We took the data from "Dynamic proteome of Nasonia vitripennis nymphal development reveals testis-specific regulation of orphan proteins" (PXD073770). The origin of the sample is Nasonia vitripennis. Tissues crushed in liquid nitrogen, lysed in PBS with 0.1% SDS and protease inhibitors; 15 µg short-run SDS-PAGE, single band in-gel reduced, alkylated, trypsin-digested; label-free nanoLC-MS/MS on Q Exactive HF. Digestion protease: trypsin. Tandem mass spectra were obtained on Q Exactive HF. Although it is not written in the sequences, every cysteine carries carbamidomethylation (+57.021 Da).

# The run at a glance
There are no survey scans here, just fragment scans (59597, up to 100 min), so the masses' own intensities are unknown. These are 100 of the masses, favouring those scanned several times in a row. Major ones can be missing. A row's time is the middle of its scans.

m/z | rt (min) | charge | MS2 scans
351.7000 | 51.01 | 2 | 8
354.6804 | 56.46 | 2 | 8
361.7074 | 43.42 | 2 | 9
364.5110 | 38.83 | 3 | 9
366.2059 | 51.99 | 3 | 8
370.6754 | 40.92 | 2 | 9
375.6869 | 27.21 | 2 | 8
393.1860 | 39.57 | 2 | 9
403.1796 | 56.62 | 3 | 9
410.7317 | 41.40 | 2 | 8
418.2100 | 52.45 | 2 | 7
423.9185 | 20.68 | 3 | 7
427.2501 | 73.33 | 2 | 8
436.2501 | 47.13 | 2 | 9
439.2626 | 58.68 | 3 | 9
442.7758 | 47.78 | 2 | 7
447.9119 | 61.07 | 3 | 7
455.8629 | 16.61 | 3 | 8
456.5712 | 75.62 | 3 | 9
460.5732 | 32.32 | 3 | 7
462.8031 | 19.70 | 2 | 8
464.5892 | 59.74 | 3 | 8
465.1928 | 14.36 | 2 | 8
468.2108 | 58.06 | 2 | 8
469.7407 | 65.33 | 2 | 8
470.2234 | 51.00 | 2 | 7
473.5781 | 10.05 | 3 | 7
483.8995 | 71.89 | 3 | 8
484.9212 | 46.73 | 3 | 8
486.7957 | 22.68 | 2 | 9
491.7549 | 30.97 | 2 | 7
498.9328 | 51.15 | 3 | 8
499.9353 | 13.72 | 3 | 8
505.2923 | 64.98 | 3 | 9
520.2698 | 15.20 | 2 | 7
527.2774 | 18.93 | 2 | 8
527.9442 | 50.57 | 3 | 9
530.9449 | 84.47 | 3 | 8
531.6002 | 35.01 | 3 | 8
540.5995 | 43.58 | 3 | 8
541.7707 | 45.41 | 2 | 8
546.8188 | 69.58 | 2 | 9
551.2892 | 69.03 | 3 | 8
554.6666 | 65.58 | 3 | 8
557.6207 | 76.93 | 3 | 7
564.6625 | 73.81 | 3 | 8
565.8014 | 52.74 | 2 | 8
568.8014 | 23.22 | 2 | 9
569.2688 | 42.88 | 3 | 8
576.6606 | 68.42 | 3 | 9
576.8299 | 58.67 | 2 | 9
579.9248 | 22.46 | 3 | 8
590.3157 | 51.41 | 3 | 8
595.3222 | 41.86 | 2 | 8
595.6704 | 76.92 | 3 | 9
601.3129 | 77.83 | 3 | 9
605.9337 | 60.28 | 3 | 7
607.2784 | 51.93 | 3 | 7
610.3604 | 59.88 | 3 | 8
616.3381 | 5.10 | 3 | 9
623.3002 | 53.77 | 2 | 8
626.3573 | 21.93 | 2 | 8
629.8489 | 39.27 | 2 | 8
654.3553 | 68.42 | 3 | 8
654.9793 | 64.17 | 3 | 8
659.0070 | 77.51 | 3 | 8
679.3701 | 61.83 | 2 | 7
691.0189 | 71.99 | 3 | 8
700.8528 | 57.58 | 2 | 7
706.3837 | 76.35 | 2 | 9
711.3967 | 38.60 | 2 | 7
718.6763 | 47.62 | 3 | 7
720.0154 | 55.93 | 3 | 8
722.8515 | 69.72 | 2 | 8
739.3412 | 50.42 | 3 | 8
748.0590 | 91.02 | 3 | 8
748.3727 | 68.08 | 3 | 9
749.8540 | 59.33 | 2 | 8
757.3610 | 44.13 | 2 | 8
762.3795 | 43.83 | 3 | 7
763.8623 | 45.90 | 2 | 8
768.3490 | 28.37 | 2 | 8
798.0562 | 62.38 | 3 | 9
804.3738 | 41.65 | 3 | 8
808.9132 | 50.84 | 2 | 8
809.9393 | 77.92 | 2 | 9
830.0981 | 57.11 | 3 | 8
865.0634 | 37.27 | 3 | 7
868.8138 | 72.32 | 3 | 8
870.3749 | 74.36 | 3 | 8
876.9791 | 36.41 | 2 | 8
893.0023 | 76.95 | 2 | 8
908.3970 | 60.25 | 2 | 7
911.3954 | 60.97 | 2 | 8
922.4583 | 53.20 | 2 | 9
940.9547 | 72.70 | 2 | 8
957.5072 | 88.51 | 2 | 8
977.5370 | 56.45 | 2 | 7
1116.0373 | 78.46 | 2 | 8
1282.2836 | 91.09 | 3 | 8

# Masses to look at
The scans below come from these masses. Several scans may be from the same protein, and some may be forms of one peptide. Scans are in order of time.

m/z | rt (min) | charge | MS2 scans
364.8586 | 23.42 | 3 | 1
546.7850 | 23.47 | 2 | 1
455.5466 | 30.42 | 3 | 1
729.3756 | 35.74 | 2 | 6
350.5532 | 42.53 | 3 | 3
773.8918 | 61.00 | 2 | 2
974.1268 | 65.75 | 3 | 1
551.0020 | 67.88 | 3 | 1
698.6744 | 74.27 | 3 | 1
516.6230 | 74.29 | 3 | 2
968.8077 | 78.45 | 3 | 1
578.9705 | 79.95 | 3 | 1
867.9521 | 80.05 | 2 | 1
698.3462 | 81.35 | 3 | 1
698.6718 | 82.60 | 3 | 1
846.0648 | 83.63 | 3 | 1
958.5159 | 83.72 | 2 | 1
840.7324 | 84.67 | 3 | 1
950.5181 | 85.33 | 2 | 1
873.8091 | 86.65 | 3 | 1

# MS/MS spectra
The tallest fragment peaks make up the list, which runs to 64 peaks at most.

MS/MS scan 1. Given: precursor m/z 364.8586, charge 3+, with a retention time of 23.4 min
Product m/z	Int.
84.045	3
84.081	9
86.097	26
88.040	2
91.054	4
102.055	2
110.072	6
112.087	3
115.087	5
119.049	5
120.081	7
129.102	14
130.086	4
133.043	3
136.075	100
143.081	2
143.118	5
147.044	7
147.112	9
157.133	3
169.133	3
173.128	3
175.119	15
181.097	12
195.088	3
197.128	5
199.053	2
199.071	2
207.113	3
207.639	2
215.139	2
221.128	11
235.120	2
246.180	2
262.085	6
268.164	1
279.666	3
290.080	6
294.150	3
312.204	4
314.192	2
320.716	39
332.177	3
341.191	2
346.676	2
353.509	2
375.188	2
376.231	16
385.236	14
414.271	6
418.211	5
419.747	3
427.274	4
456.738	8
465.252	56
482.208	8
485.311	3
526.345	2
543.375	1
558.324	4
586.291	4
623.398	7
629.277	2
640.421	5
Peptide candidates: {"YCEPVIRR": "99%"}
Source protein: 26S proteasome non-ATPase regulatory subunit 2 (100121377, A0A7M7GEY0)
Assigned peaks:
immonium Y: 136.075
y7 2+: 465.252
y5 2+: 320.716
immonium L/I: 86.097
y6-H2O 2+: 376.231
y1: 175.119
y6 2+: 385.236
y7-NH3 2+: 456.738
y5-NH3: 623.398
internal-CE-CO: 262.085
internal-CE: 290.080
internal-PV: 197.128
y5: 640.421
y5-NH3 2+: 312.204
y3-NH3: 427.274
immonium R-NH3: 112.087
immonium C(cam): 133.043
immonium E-H2O: 84.045
internal-PV-CO: 169.133
y2-NH3: 314.192
y4-NH3: 526.345
immonium E: 102.055
y4: 543.375

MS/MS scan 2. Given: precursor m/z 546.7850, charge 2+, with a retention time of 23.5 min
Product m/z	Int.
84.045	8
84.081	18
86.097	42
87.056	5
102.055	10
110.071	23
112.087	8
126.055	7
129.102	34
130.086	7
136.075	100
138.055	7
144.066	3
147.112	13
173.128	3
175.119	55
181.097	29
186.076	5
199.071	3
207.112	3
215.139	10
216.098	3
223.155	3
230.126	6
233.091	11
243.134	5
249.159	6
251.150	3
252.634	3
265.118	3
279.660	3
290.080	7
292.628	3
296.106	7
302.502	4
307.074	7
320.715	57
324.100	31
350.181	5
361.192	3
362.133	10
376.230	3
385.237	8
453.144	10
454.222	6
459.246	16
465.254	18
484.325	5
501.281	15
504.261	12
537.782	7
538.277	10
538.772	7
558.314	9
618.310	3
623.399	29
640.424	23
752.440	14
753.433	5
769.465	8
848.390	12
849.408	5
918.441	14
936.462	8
The same neutral mass as scan 1, at another charge and at about the same time. The peaks in common include that scan's y1, y5, y5 2+, y6 2+ and y7 2+.
Peptide candidates: {"YCEPVIRR": "85%"}
Source protein: 26S proteasome non-ATPase regulatory subunit 2 (100121377, A0A7M7GEY0)
Assigned peaks:
immonium Y: 136.075
y5 2+: 320.715
y1: 175.119
immonium L/I: 86.097
b2: 324.100
y5-NH3: 623.399
y5: 640.424
y7 2+: 465.254
b7: 918.441
y6-NH3: 752.440
b3: 453.144
immonium E: 102.055
immonium E-H2O: 84.045
immonium R-NH3: 112.087
y6 2+: 385.237
y6: 769.465
internal-CE: 290.080
precursor-H2O 2+: 537.782
a2: 296.106
y6-H2O 2+: 376.230

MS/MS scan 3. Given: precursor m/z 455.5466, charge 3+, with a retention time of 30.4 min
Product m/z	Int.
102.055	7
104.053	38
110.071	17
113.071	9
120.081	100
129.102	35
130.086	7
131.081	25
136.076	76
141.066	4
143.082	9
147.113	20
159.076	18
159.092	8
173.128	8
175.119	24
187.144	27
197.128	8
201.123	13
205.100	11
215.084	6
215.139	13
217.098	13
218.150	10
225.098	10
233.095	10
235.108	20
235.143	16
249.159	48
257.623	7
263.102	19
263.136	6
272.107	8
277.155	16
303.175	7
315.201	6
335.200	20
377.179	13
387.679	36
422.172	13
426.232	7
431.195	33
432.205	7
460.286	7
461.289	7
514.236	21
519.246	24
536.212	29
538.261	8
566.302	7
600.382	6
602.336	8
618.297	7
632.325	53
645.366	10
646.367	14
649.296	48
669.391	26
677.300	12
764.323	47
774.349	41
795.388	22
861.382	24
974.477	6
Peptide candidates: {"GTMTLSPYHSDR": "99%"}
Source protein: 26S proteasome non-ATPase regulatory subunit 2 (100121377, A0A7M7GEY0)
Assigned peaks:
immonium Y: 136.076
y6: 774.349
immonium M: 104.053
y6 2+: 387.679
y7 2+: 431.195
a2: 131.081
y7: 861.382
y1: 175.119
y4: 514.236
b2: 159.076
immonium H: 110.071
y3: 377.179
y5: 677.300
y9 2+: 538.261
b3-H2O: 272.107
y4 2+: 257.623
b2-H2O: 141.066

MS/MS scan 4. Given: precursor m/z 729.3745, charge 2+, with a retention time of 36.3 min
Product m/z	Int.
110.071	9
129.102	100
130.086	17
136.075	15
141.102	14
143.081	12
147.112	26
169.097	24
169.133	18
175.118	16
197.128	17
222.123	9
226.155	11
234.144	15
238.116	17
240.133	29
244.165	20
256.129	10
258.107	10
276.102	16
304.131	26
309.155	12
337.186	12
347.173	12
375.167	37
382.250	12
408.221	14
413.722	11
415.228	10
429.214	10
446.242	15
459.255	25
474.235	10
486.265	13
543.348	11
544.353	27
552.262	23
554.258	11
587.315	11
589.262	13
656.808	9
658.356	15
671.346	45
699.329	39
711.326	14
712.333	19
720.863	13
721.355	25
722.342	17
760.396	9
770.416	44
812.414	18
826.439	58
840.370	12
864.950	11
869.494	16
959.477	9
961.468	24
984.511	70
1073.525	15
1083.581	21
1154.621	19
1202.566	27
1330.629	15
Peptide candidates: {"VGM(ox)AVDVVGQAGNPK": "99%"}
Source protein: 26S proteasome non-ATPase regulatory subunit 2 (100121377, A0A7M7GEY0)
Assigned peaks:
a2: 129.102
y10: 984.511
y7: 671.346
y8: 770.416
b4: 375.167
b3-CH4SO: 240.133
b3: 304.131
y1: 147.112
y11: 1083.581
y2: 244.165
y12: 1154.621
y1-NH3: 130.086
internal-GM(ox)A: 276.102
y9: 869.494
a5: 446.242
precursor-NH3 2+: 720.863
y5: 486.265
b6: 589.262
a4: 347.173
y2-H2O: 226.155
b5: 474.235
y4: 415.228

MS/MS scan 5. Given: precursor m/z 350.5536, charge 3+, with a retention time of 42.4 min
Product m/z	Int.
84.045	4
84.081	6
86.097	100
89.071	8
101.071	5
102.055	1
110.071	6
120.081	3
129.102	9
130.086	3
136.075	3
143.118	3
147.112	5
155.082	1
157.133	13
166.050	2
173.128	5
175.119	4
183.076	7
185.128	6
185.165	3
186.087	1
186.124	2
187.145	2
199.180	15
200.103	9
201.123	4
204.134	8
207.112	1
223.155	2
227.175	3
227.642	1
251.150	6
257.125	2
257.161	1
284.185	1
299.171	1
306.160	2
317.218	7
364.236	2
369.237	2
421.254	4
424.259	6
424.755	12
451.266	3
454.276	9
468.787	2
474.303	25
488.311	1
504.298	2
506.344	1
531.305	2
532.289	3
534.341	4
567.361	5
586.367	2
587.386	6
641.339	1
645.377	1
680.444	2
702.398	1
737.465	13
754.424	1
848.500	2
Peptide candidates: {"IAQGLIHLGK": "99%"}
Source protein: 26S proteasome non-ATPase regulatory subunit 2 (100121377, A0A7M7GEY0)
Assigned peaks:
immonium L/I: 86.097
internal-LI-CO: 199.180
a2: 157.133
y7: 737.465
y8-NH3 2+: 424.755
y1-H2O: 129.102
y4: 454.276
internal-AQ: 200.103
y2: 204.134
y3: 317.218
immonium K-NH3: 84.081
b2: 185.128
immonium H: 110.071
internal-IH: 251.150
y5: 567.361
immonium Q: 101.071
y1: 147.112
internal-GLIH: 421.254
immonium Q-NH3: 84.045
internal-LI: 227.175
y1-NH3: 130.086
internal-AQG: 257.125
y7 2+: 369.237
internal-IH-CO: 223.155
internal-LIH: 364.236
y9 2+: 468.787
y8-NH3: 848.500
y6: 680.444
y2-H2O: 186.124
y5 2+: 284.185
y4 2+: 227.642
internal-QG: 186.087
internal-QGL: 299.171

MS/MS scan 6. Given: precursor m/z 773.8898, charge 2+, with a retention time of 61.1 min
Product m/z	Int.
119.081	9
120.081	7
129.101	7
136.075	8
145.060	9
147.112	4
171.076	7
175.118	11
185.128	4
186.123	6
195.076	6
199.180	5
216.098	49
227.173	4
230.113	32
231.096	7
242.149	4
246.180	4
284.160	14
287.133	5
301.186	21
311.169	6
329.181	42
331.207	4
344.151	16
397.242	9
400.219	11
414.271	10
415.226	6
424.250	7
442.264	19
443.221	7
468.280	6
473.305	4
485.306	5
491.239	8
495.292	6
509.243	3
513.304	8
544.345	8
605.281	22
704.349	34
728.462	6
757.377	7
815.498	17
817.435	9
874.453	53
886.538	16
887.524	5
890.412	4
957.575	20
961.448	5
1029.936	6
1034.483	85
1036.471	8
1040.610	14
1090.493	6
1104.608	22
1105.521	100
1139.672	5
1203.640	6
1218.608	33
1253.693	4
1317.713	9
Peptide candidates: {"SGALLACGIVNCGVR": "90%"}
Source protein: 26S proteasome non-ATPase regulatory subunit 2 (100121377, A0A7M7GEY0)
Assigned peaks:
y10: 1105.521
y9: 1034.483
y8: 874.453
b3: 216.098
b4: 329.181
y6: 704.349
y11: 1218.608
y5: 605.281
a4: 301.186
b5: 442.264
y1: 175.118
a5: 414.271
y7: 817.435
b2: 145.060
b6: 513.304
y4: 491.239
b5-H2O: 424.250
b4-H2O: 311.169
b6-H2O: 495.292
a6: 485.306
internal-LL-CO: 199.180
internal-LL: 227.173
internal-AL: 185.128
y3: 331.207
internal-GAL: 242.149
Further peaks fit a co-eluting peptide: TQNVM(ox)AASAIANIVK [z=2] - y1 147.112, b2 230.113, y2 246.180, b4 443.221, y4 473.305, y5 544.345, y7 728.462, y8 815.498, y9 886.538, y10 957.575, y11 1104.608, y13 1317.713

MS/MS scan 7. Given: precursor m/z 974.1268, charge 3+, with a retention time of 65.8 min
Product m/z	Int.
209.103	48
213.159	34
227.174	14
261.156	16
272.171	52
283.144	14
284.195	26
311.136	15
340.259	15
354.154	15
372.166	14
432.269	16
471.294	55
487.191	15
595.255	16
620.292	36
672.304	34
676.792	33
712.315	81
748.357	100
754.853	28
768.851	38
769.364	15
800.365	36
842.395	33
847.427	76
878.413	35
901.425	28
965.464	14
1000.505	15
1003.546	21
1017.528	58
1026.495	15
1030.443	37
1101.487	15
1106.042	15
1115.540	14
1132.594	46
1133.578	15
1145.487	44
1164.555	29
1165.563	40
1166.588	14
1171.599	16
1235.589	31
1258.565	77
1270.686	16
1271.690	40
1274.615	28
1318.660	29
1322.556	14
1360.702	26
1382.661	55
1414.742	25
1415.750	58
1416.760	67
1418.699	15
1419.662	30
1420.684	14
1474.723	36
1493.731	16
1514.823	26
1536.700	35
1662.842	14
Peptide candidates: {"FSHDSDLEVAHNAIFAM(ox)GLVGAGTNNSK picked at isotope +2": "90%"}
Source protein: 26S proteasome non-ATPase regulatory subunit 2 (100121377, A0A7M7GEY0)
Assigned peaks:
y8: 748.357
b13 2+: 712.315
y9: 847.427
y11: 1017.528
y14: 1382.661
y12 M+1: 1165.563
b14 2+: 768.851
b9: 1030.443
y6: 620.292
b14: 1536.700
b15 2+: 842.395
b12 2+: 676.792
y13: 1235.589
y12: 1164.555
y13-CH4SO: 1171.599
b4: 487.191
y11-NH3: 1000.505
b10: 1101.487
b3-H2O: 354.154
b3: 372.166
y17-H2O: 1662.842

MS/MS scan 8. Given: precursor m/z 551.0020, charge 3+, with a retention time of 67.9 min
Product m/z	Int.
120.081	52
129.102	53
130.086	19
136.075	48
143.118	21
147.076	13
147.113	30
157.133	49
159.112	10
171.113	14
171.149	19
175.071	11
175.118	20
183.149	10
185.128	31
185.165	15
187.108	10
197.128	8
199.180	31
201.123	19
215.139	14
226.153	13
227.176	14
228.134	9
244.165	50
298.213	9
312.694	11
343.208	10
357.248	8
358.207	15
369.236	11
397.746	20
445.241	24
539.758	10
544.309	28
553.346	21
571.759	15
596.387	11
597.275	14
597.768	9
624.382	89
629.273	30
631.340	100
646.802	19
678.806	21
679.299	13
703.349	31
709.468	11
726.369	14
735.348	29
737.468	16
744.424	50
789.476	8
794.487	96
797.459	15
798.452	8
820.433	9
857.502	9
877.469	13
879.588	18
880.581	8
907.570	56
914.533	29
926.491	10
Peptide candidates: {"RSVPLALGLISVSNPK": "99%"}
Source protein: 26S proteasome non-ATPase regulatory subunit 2 (100121377, A0A7M7GEY0)
Assigned peaks:
y6: 631.340
b8: 794.487
b6: 624.382
b9: 907.570
y1-H2O: 129.102
y2: 244.165
y7: 744.424
internal-LA-CO: 157.133
internal-LI-CO: 199.180
internal-LA: 185.128
y1: 147.113
y9: 914.533
y5: 544.309
y4: 445.241
b5: 553.346
internal-LG-CO: 143.118
b8 2+: 397.746
internal-IS: 201.123
y1-NH3: 130.086
b7: 737.468
y3: 358.207
internal-LG: 171.113
internal-LI: 227.176
y2-H2O: 226.153
b7 2+: 369.236
a6: 596.387
a7: 709.468
b6 2+: 312.694
internal-SV-CO: 159.112
internal-SV: 187.108
b3: 343.208
y8: 857.502
internal-LAL: 298.213
internal-VP: 197.128

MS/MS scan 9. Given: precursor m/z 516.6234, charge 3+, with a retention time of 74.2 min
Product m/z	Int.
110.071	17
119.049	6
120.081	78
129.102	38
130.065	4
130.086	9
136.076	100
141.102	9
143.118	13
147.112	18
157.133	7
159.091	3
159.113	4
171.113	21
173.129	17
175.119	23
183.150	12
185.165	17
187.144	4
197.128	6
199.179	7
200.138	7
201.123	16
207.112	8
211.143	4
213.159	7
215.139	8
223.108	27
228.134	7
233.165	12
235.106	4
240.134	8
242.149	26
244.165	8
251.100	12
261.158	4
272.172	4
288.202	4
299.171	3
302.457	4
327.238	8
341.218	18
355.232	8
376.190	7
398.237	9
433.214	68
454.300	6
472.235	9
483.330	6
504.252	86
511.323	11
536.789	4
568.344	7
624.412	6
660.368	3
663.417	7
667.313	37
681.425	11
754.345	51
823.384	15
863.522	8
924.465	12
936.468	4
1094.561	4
Peptide candidates: {"IGAIVGLGLSYAGSNR": "99%"}
Source protein: 26S proteasome non-ATPase regulatory subunit 2 (100121377, A0A7M7GEY0)
Assigned peaks:
immonium Y: 136.076
y5: 504.252
y4: 433.214
y7: 754.345
y6: 667.313
internal-SY-CO: 223.108
b3: 242.149
y1: 175.119
b2: 171.113
internal-GAIV: 341.218
internal-IV-CO: 185.165
internal-LS-CO: 173.129
internal-LS: 201.123
a2: 143.118
internal-SY: 251.100
y9: 924.465
b6: 511.323
b8: 681.425
b4: 355.232
a4: 327.238
internal-YA-CO: 207.112
b10-H2O: 863.522
internal-GLG: 228.134
b8-H2O: 663.417
y3: 376.190
internal-IV: 213.159
a6: 483.330
b5: 454.300
b7: 624.412
internal-YA: 235.106
y11: 1094.561

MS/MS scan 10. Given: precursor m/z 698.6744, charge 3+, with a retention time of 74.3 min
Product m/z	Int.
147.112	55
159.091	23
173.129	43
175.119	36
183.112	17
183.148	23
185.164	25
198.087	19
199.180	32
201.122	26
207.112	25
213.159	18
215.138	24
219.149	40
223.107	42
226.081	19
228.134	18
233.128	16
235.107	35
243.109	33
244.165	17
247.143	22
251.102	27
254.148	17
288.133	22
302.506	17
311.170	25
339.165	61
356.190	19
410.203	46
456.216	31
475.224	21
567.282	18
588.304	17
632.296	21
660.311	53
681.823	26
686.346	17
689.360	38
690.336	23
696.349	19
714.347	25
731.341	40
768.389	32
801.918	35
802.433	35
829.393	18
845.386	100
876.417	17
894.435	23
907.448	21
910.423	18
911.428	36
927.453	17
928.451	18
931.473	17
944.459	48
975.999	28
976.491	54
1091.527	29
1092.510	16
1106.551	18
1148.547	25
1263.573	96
Peptide candidates: {"QNLAASFVN(deam)GFVNAGFGHDK": "99%"}
Source protein: 26S proteasome non-ATPase regulatory subunit 2 (100121377, A0A7M7GEY0)
Assigned peaks:
y8: 845.386
y12: 1263.573
b3-NH3: 339.165
y1: 147.112
y6: 660.311
y9: 944.459
b4-NH3: 410.203
y7: 731.341
internal-FV-CO: 219.149
internal-SF: 235.107
b2: 243.109
y4: 456.216
y10: 1091.527
y13 2+: 681.823
internal-SF-CO: 207.112
y11: 1148.547
b7-H2O: 714.347
internal-FV: 247.143
y12 2+: 632.296
b3: 356.190
b2-NH3: 226.081
internal-NL: 228.134
b9-H2O: 928.451
b6-H2O: 567.282

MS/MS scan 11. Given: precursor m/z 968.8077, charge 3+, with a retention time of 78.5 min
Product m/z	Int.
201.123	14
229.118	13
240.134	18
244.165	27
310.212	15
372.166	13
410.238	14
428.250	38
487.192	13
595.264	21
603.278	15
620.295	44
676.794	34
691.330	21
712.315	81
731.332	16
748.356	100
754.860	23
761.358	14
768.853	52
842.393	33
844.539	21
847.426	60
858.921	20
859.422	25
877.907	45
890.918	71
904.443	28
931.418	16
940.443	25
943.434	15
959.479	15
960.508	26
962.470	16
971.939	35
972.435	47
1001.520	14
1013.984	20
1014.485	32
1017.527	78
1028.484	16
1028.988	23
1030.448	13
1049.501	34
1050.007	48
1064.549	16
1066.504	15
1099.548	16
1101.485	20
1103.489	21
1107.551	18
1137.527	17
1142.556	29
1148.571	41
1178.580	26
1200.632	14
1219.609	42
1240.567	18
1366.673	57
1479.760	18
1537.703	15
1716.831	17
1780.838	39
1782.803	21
Peptide candidates: {"FSHDSDLEVAHNAIFAMGLVGAGTNNSK picked at isotope +2": "99%"}
Source protein: 26S proteasome non-ATPase regulatory subunit 2 (100121377, A0A7M7GEY0)
Assigned peaks:
y8: 748.356
b13 2+: 712.315
y11: 1017.527
y9: 847.426
y14: 1366.673
b14 2+: 768.853
b18 2+ M+1: 972.435
b16 2+: 877.907
y6: 620.295
y13: 1219.609
y12: 1148.571
b18 2+: 971.939
b12 2+: 676.794
b15 2+: 842.393
y10: 960.508
b19 2+ M+1: 1028.988
y7: 691.330
b10: 1101.485
y15: 1479.760
y8-NH3: 731.332
b19 2+: 1028.484
b17 2+: 943.434
y6-NH3: 603.278
internal-DL-CO: 201.123
b9: 1030.448
b3: 372.166
internal-DL: 229.118
b4: 487.192

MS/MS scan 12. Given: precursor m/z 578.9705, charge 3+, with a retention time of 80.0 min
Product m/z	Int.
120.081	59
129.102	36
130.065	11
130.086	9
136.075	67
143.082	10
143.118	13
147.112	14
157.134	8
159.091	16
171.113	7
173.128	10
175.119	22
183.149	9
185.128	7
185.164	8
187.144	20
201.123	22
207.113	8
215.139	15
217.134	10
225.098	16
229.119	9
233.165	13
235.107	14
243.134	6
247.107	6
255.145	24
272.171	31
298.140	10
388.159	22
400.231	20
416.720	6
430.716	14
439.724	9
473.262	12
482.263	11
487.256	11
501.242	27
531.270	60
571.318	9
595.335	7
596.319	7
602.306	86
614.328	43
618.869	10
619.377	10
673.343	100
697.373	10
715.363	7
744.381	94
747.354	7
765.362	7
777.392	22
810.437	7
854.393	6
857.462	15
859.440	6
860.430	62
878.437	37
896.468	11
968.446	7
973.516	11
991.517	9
Peptide candidates: {"SHYLLYTLAAAMQPR": "99%"}
Source protein: 26S proteasome non-ATPase regulatory subunit 2 (100121377, A0A7M7GEY0)
Assigned peaks:
y6: 673.343
y7: 744.381
y5: 602.306
immonium Y: 136.075
b7-H2O: 860.430
y4: 531.270
b5: 614.328
b7: 878.437
y2: 272.171
b4: 501.242
y2-NH3: 255.145
b3: 388.159
y1: 175.119
b6: 777.392
y3: 400.231
internal-TL-CO: 187.144
b2: 225.098
internal-TL: 215.139
y8: 857.462
b7-H2O 2+: 430.716
b8-H2O 2+: 487.256
b8-H2O: 973.516
internal-AA: 143.082
b8: 991.517
b7 2+: 439.724
internal-LA-CO: 157.134
internal-LA: 185.128
b5-H2O: 596.319

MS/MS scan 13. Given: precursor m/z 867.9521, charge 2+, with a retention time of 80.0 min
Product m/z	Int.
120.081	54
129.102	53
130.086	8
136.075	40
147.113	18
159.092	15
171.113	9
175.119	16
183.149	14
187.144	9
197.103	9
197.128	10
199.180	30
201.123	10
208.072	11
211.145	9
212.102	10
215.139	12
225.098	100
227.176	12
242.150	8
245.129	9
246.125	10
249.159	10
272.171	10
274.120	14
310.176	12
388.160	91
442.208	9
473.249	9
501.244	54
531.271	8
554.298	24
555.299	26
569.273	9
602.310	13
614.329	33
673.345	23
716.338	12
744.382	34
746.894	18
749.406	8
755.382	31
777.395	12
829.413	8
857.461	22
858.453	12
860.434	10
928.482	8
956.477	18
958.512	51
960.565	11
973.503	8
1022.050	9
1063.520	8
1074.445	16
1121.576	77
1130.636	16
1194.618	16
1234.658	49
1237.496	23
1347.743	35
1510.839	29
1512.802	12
The same neutral mass as scan 12, at another charge and at about the same time. Recurring here: that scan's b6, y1, y2, y4, y5, y6, y7 and y8.
Peptide candidates: {"SHYLLYTLAAAMQPR": "99%"}
Source protein: 26S proteasome non-ATPase regulatory subunit 2 (100121377, A0A7M7GEY0)
Assigned peaks:
b2: 225.098
b3: 388.160
y10: 1121.576
b4: 501.244
y9: 958.512
y11: 1234.658
immonium Y: 136.075
y12: 1347.743
y7: 744.382
b5: 614.329
internal-LL-CO: 199.180
y6: 673.345
y8: 857.461
y1: 175.119
internal-AAM: 274.120
y5: 602.310
b6: 777.395
internal-TL: 215.139
internal-LL: 227.176
y2: 272.171
b7-H2O: 860.434
internal-TL-H2O: 197.128
internal-TL-CO: 187.144
a2: 197.103
a4: 473.249
y4: 531.271

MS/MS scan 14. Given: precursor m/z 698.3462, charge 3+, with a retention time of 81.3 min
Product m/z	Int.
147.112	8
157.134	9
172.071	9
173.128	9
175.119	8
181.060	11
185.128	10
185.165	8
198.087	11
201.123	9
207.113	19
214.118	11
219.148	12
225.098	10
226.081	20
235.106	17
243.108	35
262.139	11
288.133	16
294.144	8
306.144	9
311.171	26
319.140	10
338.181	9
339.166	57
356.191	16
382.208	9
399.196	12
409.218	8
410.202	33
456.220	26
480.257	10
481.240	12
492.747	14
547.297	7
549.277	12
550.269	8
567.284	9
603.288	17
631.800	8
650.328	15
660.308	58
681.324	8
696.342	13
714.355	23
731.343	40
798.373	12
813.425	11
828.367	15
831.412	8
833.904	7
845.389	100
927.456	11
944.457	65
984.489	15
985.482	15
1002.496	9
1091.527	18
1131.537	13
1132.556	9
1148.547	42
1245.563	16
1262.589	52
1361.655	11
Against scan 10, the neutral mass is about 0.98 Da lighter. The peaks in common include scan 10's y1, y4, y6, y7, y8, y9, y10 and y11. Moved by the same mass, divided by the ion's charge: scan 10's y12 to 1262.589, y12 2+ to 631.800, y13 2+ to 681.324.
Peptide candidates: {"QNLAASFVNGFVNAGFGHDK": "99%"}
Source protein: 26S proteasome non-ATPase regulatory subunit 2 (100121377, A0A7M7GEY0)
Assigned peaks:
y8: 845.389
y9: 944.457
y6: 660.308
b3-NH3: 339.166
y12: 1262.589
y11: 1148.547
y7: 731.343
b2: 243.108
b4-NH3: 410.202
y4: 456.220
b7-H2O: 714.355
b2-NH3: 226.081
internal-SF-CO: 207.113
y10: 1091.527
internal-SF: 235.106
y5: 603.288
y12-NH3: 1245.563
b3: 356.191
internal-ASF-H2O: 288.133
b10-NH3: 985.482
b10-H2O: 984.489
y8-NH3: 828.367
b5-NH3: 481.240
y3: 399.196
y15 2+: 798.373
y13: 1361.655
internal-VN: 214.118
b8-H2O: 813.425
y2: 262.139
internal-NGF: 319.140
internal-LA: 185.128
b5-H2O: 480.257
b2-H2O: 225.098
internal-LA-CO: 157.134
internal-ASF: 306.144
internal-NG: 172.071
b10: 1002.496
b3-H2O: 338.181
b6-H2O: 567.284
y12 2+: 631.800
y1: 147.112
b4-H2O: 409.218
y13 2+: 681.324
y16 2+: 833.904

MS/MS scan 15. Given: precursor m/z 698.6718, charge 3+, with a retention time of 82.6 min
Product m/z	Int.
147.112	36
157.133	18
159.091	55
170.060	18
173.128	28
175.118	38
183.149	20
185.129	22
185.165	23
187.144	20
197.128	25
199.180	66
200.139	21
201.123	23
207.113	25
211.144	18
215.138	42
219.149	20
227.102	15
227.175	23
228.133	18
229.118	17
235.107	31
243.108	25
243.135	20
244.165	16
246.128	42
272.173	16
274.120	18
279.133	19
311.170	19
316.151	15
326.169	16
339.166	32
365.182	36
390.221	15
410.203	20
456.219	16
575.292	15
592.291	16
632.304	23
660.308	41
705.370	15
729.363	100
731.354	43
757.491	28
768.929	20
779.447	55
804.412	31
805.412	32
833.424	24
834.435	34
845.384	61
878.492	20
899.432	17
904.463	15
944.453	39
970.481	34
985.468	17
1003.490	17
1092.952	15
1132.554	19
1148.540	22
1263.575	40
The same precursor as scan 10, but 8 min later. Recurring here: scan 10's y1, y4, y6, y7, y8, y9, y11 and y12.
Peptide candidates: {"QNLAASFVN(deam)GFVNAGFGHDK": "98%"}
Source protein: 26S proteasome non-ATPase regulatory subunit 2 (100121377, A0A7M7GEY0)
Assigned peaks:
y8: 845.384
y7: 731.354
y6: 660.308
y12: 1263.575
y9: 944.453
y1: 147.112
b3-NH3: 339.166
b2: 243.108
y11: 1148.540
b4-NH3: 410.203
b11-H2O: 1132.554
b10-H2O: 985.468
b10: 1003.490
y4: 456.219

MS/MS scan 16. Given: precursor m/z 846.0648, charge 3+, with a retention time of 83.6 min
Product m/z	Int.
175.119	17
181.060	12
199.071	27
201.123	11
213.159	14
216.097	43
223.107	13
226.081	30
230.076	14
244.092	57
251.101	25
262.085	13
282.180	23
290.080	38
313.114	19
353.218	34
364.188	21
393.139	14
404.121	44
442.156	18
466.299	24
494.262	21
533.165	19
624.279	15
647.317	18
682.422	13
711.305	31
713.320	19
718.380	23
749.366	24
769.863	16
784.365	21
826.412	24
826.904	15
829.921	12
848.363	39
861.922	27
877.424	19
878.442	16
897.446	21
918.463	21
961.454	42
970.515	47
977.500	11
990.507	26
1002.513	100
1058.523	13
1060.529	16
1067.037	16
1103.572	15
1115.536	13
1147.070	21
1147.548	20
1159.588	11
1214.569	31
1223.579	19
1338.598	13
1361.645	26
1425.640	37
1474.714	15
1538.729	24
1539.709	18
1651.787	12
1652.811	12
Peptide candidates: {"NECEPALALLSDYVLHSSNTM(ox)R": "99%"}
Source protein: 26S proteasome non-ATPase regulatory subunit 2 (100121377, A0A7M7GEY0)
Assigned peaks:
y18 2+: 1002.513
b2: 244.092
y18-CH4SO 2+: 970.515
b3: 404.121
a2: 216.097
y8: 961.454
y7: 848.363
internal-EC: 290.080
y12: 1425.640
internal-PALA: 353.218
y6: 711.305
b2-H2O: 226.081
y15 2+: 861.922
y12-CH4SO: 1361.645
y14 2+: 826.412
internal-PALAL: 466.299
y13: 1538.729
internal-PAL: 282.180
y8-CH4SO: 897.446
y16 2+: 918.463
y7-CH4SO: 784.365
y20 2+: 1147.070
b4: 533.165
y12 2+: 713.320
y10: 1223.579
y1: 175.119
y9: 1060.529
y19 2+: 1067.037
y13 2+: 769.863
y5: 624.279
internal-VL: 213.159
internal-EC-CO: 262.085
y19-NH3 2+: 1058.523
y11: 1338.598
y15-CH4SO 2+: 829.921
y14: 1651.787
internal-LS: 201.123
y10-CH4SO: 1159.588

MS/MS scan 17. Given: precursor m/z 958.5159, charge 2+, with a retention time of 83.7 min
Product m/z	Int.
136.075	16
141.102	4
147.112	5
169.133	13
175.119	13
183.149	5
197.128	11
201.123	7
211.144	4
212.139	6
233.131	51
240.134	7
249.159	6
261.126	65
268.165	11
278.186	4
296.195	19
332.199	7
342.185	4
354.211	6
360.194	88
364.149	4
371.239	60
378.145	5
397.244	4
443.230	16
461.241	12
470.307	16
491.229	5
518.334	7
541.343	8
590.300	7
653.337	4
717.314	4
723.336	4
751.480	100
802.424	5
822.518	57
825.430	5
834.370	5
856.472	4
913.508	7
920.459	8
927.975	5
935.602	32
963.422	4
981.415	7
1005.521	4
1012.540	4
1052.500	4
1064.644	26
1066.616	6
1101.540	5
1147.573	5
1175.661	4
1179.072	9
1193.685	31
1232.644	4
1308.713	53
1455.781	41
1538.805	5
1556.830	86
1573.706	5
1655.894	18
Peptide candidates: {"M(ox)LVTFDEELAPLAVPVR": "99%"}
Source protein: 26S proteasome non-ATPase regulatory subunit 2 (100121377, A0A7M7GEY0)
Assigned peaks:
y7: 751.480
b3: 360.194
y14: 1556.830
b2: 261.126
y3: 371.239
y8: 822.518
y12: 1308.713
a2: 233.131
y13: 1455.781
y9: 935.602
y11: 1193.685
y10: 1064.644
b3-CH4SO: 296.195
y15: 1655.894
b4-H2O: 443.230
y4: 470.307
y1: 175.119
b4: 461.241
b2-CH4SO: 197.128
internal-AVP: 268.165
y5: 541.343
a3: 332.199
internal-VT: 201.123
b8: 981.415
b5-H2O: 590.300
y3-NH3: 354.211
y14-H2O: 1538.805
b10-CH4SO: 1101.540
internal-PL-CO: 183.149
b7-H2O: 834.370
b4-CH4SO: 397.244
b3-H2O: 342.185
b6: 723.336
internal-TFD: 364.149
internal-PL: 211.144

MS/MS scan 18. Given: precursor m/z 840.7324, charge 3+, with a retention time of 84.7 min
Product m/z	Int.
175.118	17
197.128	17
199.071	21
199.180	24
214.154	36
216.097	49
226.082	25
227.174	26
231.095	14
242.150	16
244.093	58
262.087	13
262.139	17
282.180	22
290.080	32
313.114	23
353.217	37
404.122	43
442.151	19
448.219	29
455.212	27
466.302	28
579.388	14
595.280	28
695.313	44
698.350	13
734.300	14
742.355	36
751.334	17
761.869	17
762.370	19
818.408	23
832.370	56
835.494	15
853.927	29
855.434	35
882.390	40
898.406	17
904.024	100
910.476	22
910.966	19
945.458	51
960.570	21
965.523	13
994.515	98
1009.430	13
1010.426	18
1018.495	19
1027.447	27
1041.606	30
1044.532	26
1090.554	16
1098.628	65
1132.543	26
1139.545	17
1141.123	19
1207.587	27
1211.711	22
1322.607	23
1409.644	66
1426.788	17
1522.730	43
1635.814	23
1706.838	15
Against scan 16, this peptide measures about 16.00 Da lighter. The peaks in common include that scan's b2, b3 and y1. Moved by the same mass: that scan's y6 to 695.313, y7 to 832.370, y8 to 945.458, y9 to 1044.532, y10 to 1207.587.
Peptide candidates: {"NECEPALALLSDYVLHSSNTMR": "99%"}
Source protein: 26S proteasome non-ATPase regulatory subunit 2 (100121377, A0A7M7GEY0)
Assigned peaks:
y18 2+: 994.515
y12: 1409.644
b2: 244.093
y7: 832.370
y8: 945.458
a2: 216.097
y6: 695.313
y13: 1522.730
b3: 404.122
internal-PALA: 353.217
internal-EC: 290.080
y15 2+: 853.927
internal-PALAL: 466.302
y10: 1207.587
internal-LL: 227.174
y9: 1044.532
b2-H2O: 226.082
internal-LL-CO: 199.180
y14: 1635.814
y14 2+: 818.408
y11: 1322.607
y16 2+: 910.476
internal-PAL: 282.180
y13 2+ M+1: 762.370
y13 2+: 761.869
y1: 175.118
y15: 1706.838
internal-PALALL: 579.388
internal-EC-CO: 262.087

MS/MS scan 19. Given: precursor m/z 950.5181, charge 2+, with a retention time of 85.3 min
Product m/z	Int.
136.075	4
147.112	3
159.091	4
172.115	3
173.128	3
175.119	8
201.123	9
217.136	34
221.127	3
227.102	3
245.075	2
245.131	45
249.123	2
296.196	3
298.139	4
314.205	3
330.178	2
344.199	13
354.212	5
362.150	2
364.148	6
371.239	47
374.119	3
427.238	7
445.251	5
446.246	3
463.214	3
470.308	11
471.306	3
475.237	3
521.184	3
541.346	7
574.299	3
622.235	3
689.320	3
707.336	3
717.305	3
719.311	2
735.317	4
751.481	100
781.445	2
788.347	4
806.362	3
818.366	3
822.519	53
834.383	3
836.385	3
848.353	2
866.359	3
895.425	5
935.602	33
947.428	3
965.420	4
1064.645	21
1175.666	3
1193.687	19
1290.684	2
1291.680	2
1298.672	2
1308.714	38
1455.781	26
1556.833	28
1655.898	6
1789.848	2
Against scan 17, this peptide measures about 16.00 Da lighter. Recurring here: that scan's y8, y9, y10, y11, y12, y13, y14 and y15. Moved by the same mass: that scan's b2 to 245.131, b3 to 344.199, b4 to 445.251, b6 to 707.336, b8 to 965.420.
Peptide candidates: {"MLVTFDEELAPLAVPVR": "99%"}
Source protein: 26S proteasome non-ATPase regulatory subunit 2 (100121377, A0A7M7GEY0)
Assigned peaks:
y7: 751.481
y8: 822.519
y3: 371.239
b2: 245.131
y12: 1308.714
a2: 217.136
y9: 935.602
y14: 1556.833
y13: 1455.781
y10: 1064.645
y11: 1193.687
b3: 344.199
y4: 470.308
internal-VT: 201.123
y1: 175.119
b4-H2O: 427.238
y5: 541.346
internal-TFD: 364.148
y15: 1655.898
y3-NH3: 354.212
b4: 445.251
b8: 965.420
b5-H2O: 574.299
b6: 707.336
internal-DEE: 374.119
b7-H2O: 818.366
y11-H2O: 1175.666
internal-VPV: 296.196
internal-TF-CO: 221.127
b7: 836.385
internal-LVT: 314.205
internal-FDEE: 521.184
internal-VT-CO: 173.128
y12-NH3: 1291.680
internal-TF: 249.123
internal-DE: 245.075

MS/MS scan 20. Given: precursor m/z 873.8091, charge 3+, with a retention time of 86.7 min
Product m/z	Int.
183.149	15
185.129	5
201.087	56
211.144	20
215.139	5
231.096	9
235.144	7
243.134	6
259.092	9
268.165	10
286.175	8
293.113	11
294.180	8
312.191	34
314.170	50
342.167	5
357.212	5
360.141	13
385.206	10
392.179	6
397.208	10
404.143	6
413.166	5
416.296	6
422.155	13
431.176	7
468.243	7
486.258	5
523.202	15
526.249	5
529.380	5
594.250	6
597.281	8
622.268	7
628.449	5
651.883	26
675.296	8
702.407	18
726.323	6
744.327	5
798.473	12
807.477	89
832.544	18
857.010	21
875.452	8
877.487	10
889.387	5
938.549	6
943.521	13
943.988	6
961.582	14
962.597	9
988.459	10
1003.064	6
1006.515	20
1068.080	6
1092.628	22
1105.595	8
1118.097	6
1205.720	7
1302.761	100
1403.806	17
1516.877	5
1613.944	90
Peptide candidates: {"AELATEEYVPLTPIMEGFVILRK": "99%"}
Source protein: 26S proteasome non-ATPase regulatory subunit 2 (100121377, A0A7M7GEY0)
Assigned peaks:
y11: 1302.761
y14: 1613.944
y14 2+: 807.477
b2: 201.087
b3: 314.170
internal-PLT: 312.191
y11 2+: 651.883
y9: 1092.628
y15 2+: 857.010
internal-PL: 211.144
y12 2+: 702.407
y7: 832.544
y12: 1403.806
internal-PL-CO: 183.149
internal-TEEY: 523.202
y8: 961.582
internal-TEE: 360.141
internal-EEY: 422.155
y14-H2O 2+: 798.473
internal-EY: 293.113
b4: 385.206
b9-H2O: 988.459
internal-EE: 259.092
internal-TE: 231.096
internal-PLT-H2O: 294.180
a3: 286.175
b6-H2O: 597.281
internal-ATEE: 431.176
b5-H2O: 468.243
y10: 1205.720
internal-EYV: 392.179
internal-EEY-H2O: 404.143
internal-EL: 243.134
y16 2+: 938.549
y19 2+: 1118.097
b7-H2O: 726.323
y17 2+: 1003.064
y3: 416.296
y4: 529.380
y5: 628.449
internal-LA: 185.129
y13: 1516.877
b8-H2O: 889.387
b5: 486.258
internal-LT: 215.139
a4: 357.212

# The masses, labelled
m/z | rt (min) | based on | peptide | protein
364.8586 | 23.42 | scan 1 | YCEPVIRR | 26S proteasome non-ATPase regulatory subunit 2 (A0A7M7GEY0)
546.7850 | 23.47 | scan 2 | YCEPVIRR | 26S proteasome non-ATPase regulatory subunit 2 (A0A7M7GEY0)
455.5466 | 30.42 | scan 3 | GTMTLSPYHSDR | 26S proteasome non-ATPase regulatory subunit 2 (A0A7M7GEY0)
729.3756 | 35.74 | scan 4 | VGM(ox)AVDVVGQAGNPK | 26S proteasome non-ATPase regulatory subunit 2 (A0A7M7GEY0)
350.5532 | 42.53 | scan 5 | IAQGLIHLGK | 26S proteasome non-ATPase regulatory subunit 2 (A0A7M7GEY0)
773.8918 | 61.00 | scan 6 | SGALLACGIVNCGVR | 26S proteasome non-ATPase regulatory subunit 2 (A0A7M7GEY0)
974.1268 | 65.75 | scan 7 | FSHDSDLEVAHNAIFAM(ox)GLVGAGTNNSK picked at isotope +2 | 26S proteasome non-ATPase regulatory subunit 2 (A0A7M7GEY0)
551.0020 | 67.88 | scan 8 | RSVPLALGLISVSNPK | 26S proteasome non-ATPase regulatory subunit 2 (A0A7M7GEY0)
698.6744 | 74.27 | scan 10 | QNLAASFVN(deam)GFVNAGFGHDK | 26S proteasome non-ATPase regulatory subunit 2 (A0A7M7GEY0)
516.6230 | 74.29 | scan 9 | IGAIVGLGLSYAGSNR | 26S proteasome non-ATPase regulatory subunit 2 (A0A7M7GEY0)
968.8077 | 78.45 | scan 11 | FSHDSDLEVAHNAIFAMGLVGAGTNNSK picked at isotope +2 | 26S proteasome non-ATPase regulatory subunit 2 (A0A7M7GEY0)
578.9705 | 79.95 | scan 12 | SHYLLYTLAAAMQPR | 26S proteasome non-ATPase regulatory subunit 2 (A0A7M7GEY0)
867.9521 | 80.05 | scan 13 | SHYLLYTLAAAMQPR | 26S proteasome non-ATPase regulatory subunit 2 (A0A7M7GEY0)
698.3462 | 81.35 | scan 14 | QNLAASFVNGFVNAGFGHDK | 26S proteasome non-ATPase regulatory subunit 2 (A0A7M7GEY0)
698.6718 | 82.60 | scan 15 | QNLAASFVN(deam)GFVNAGFGHDK | 26S proteasome non-ATPase regulatory subunit 2 (A0A7M7GEY0)
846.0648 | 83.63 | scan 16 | NECEPALALLSDYVLHSSNTM(ox)R | 26S proteasome non-ATPase regulatory subunit 2 (A0A7M7GEY0)
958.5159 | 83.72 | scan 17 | M(ox)LVTFDEELAPLAVPVR | 26S proteasome non-ATPase regulatory subunit 2 (A0A7M7GEY0)
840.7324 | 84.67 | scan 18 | NECEPALALLSDYVLHSSNTMR | 26S proteasome non-ATPase regulatory subunit 2 (A0A7M7GEY0)
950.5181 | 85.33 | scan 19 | MLVTFDEELAPLAVPVR | 26S proteasome non-ATPase regulatory subunit 2 (A0A7M7GEY0)
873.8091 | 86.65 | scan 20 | AELATEEYVPLTPIMEGFVILRK | 26S proteasome non-ATPase regulatory subunit 2 (A0A7M7GEY0)

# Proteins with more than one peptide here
- Scans 1, 2, 3, 4, 5, 6, 7, 8, 9, 10, 11, 12, 13, 14, 15, 16, 17, 18, 19 and 20: 13 peptides of 26S proteasome non-ATPase regulatory subunit 2 (100121377, A0A7M7GEY0). These scans cover residues 353-372, 425-477, 667-689, 699-726, 750-771, 800-846 and 866-888 of its 893 residues.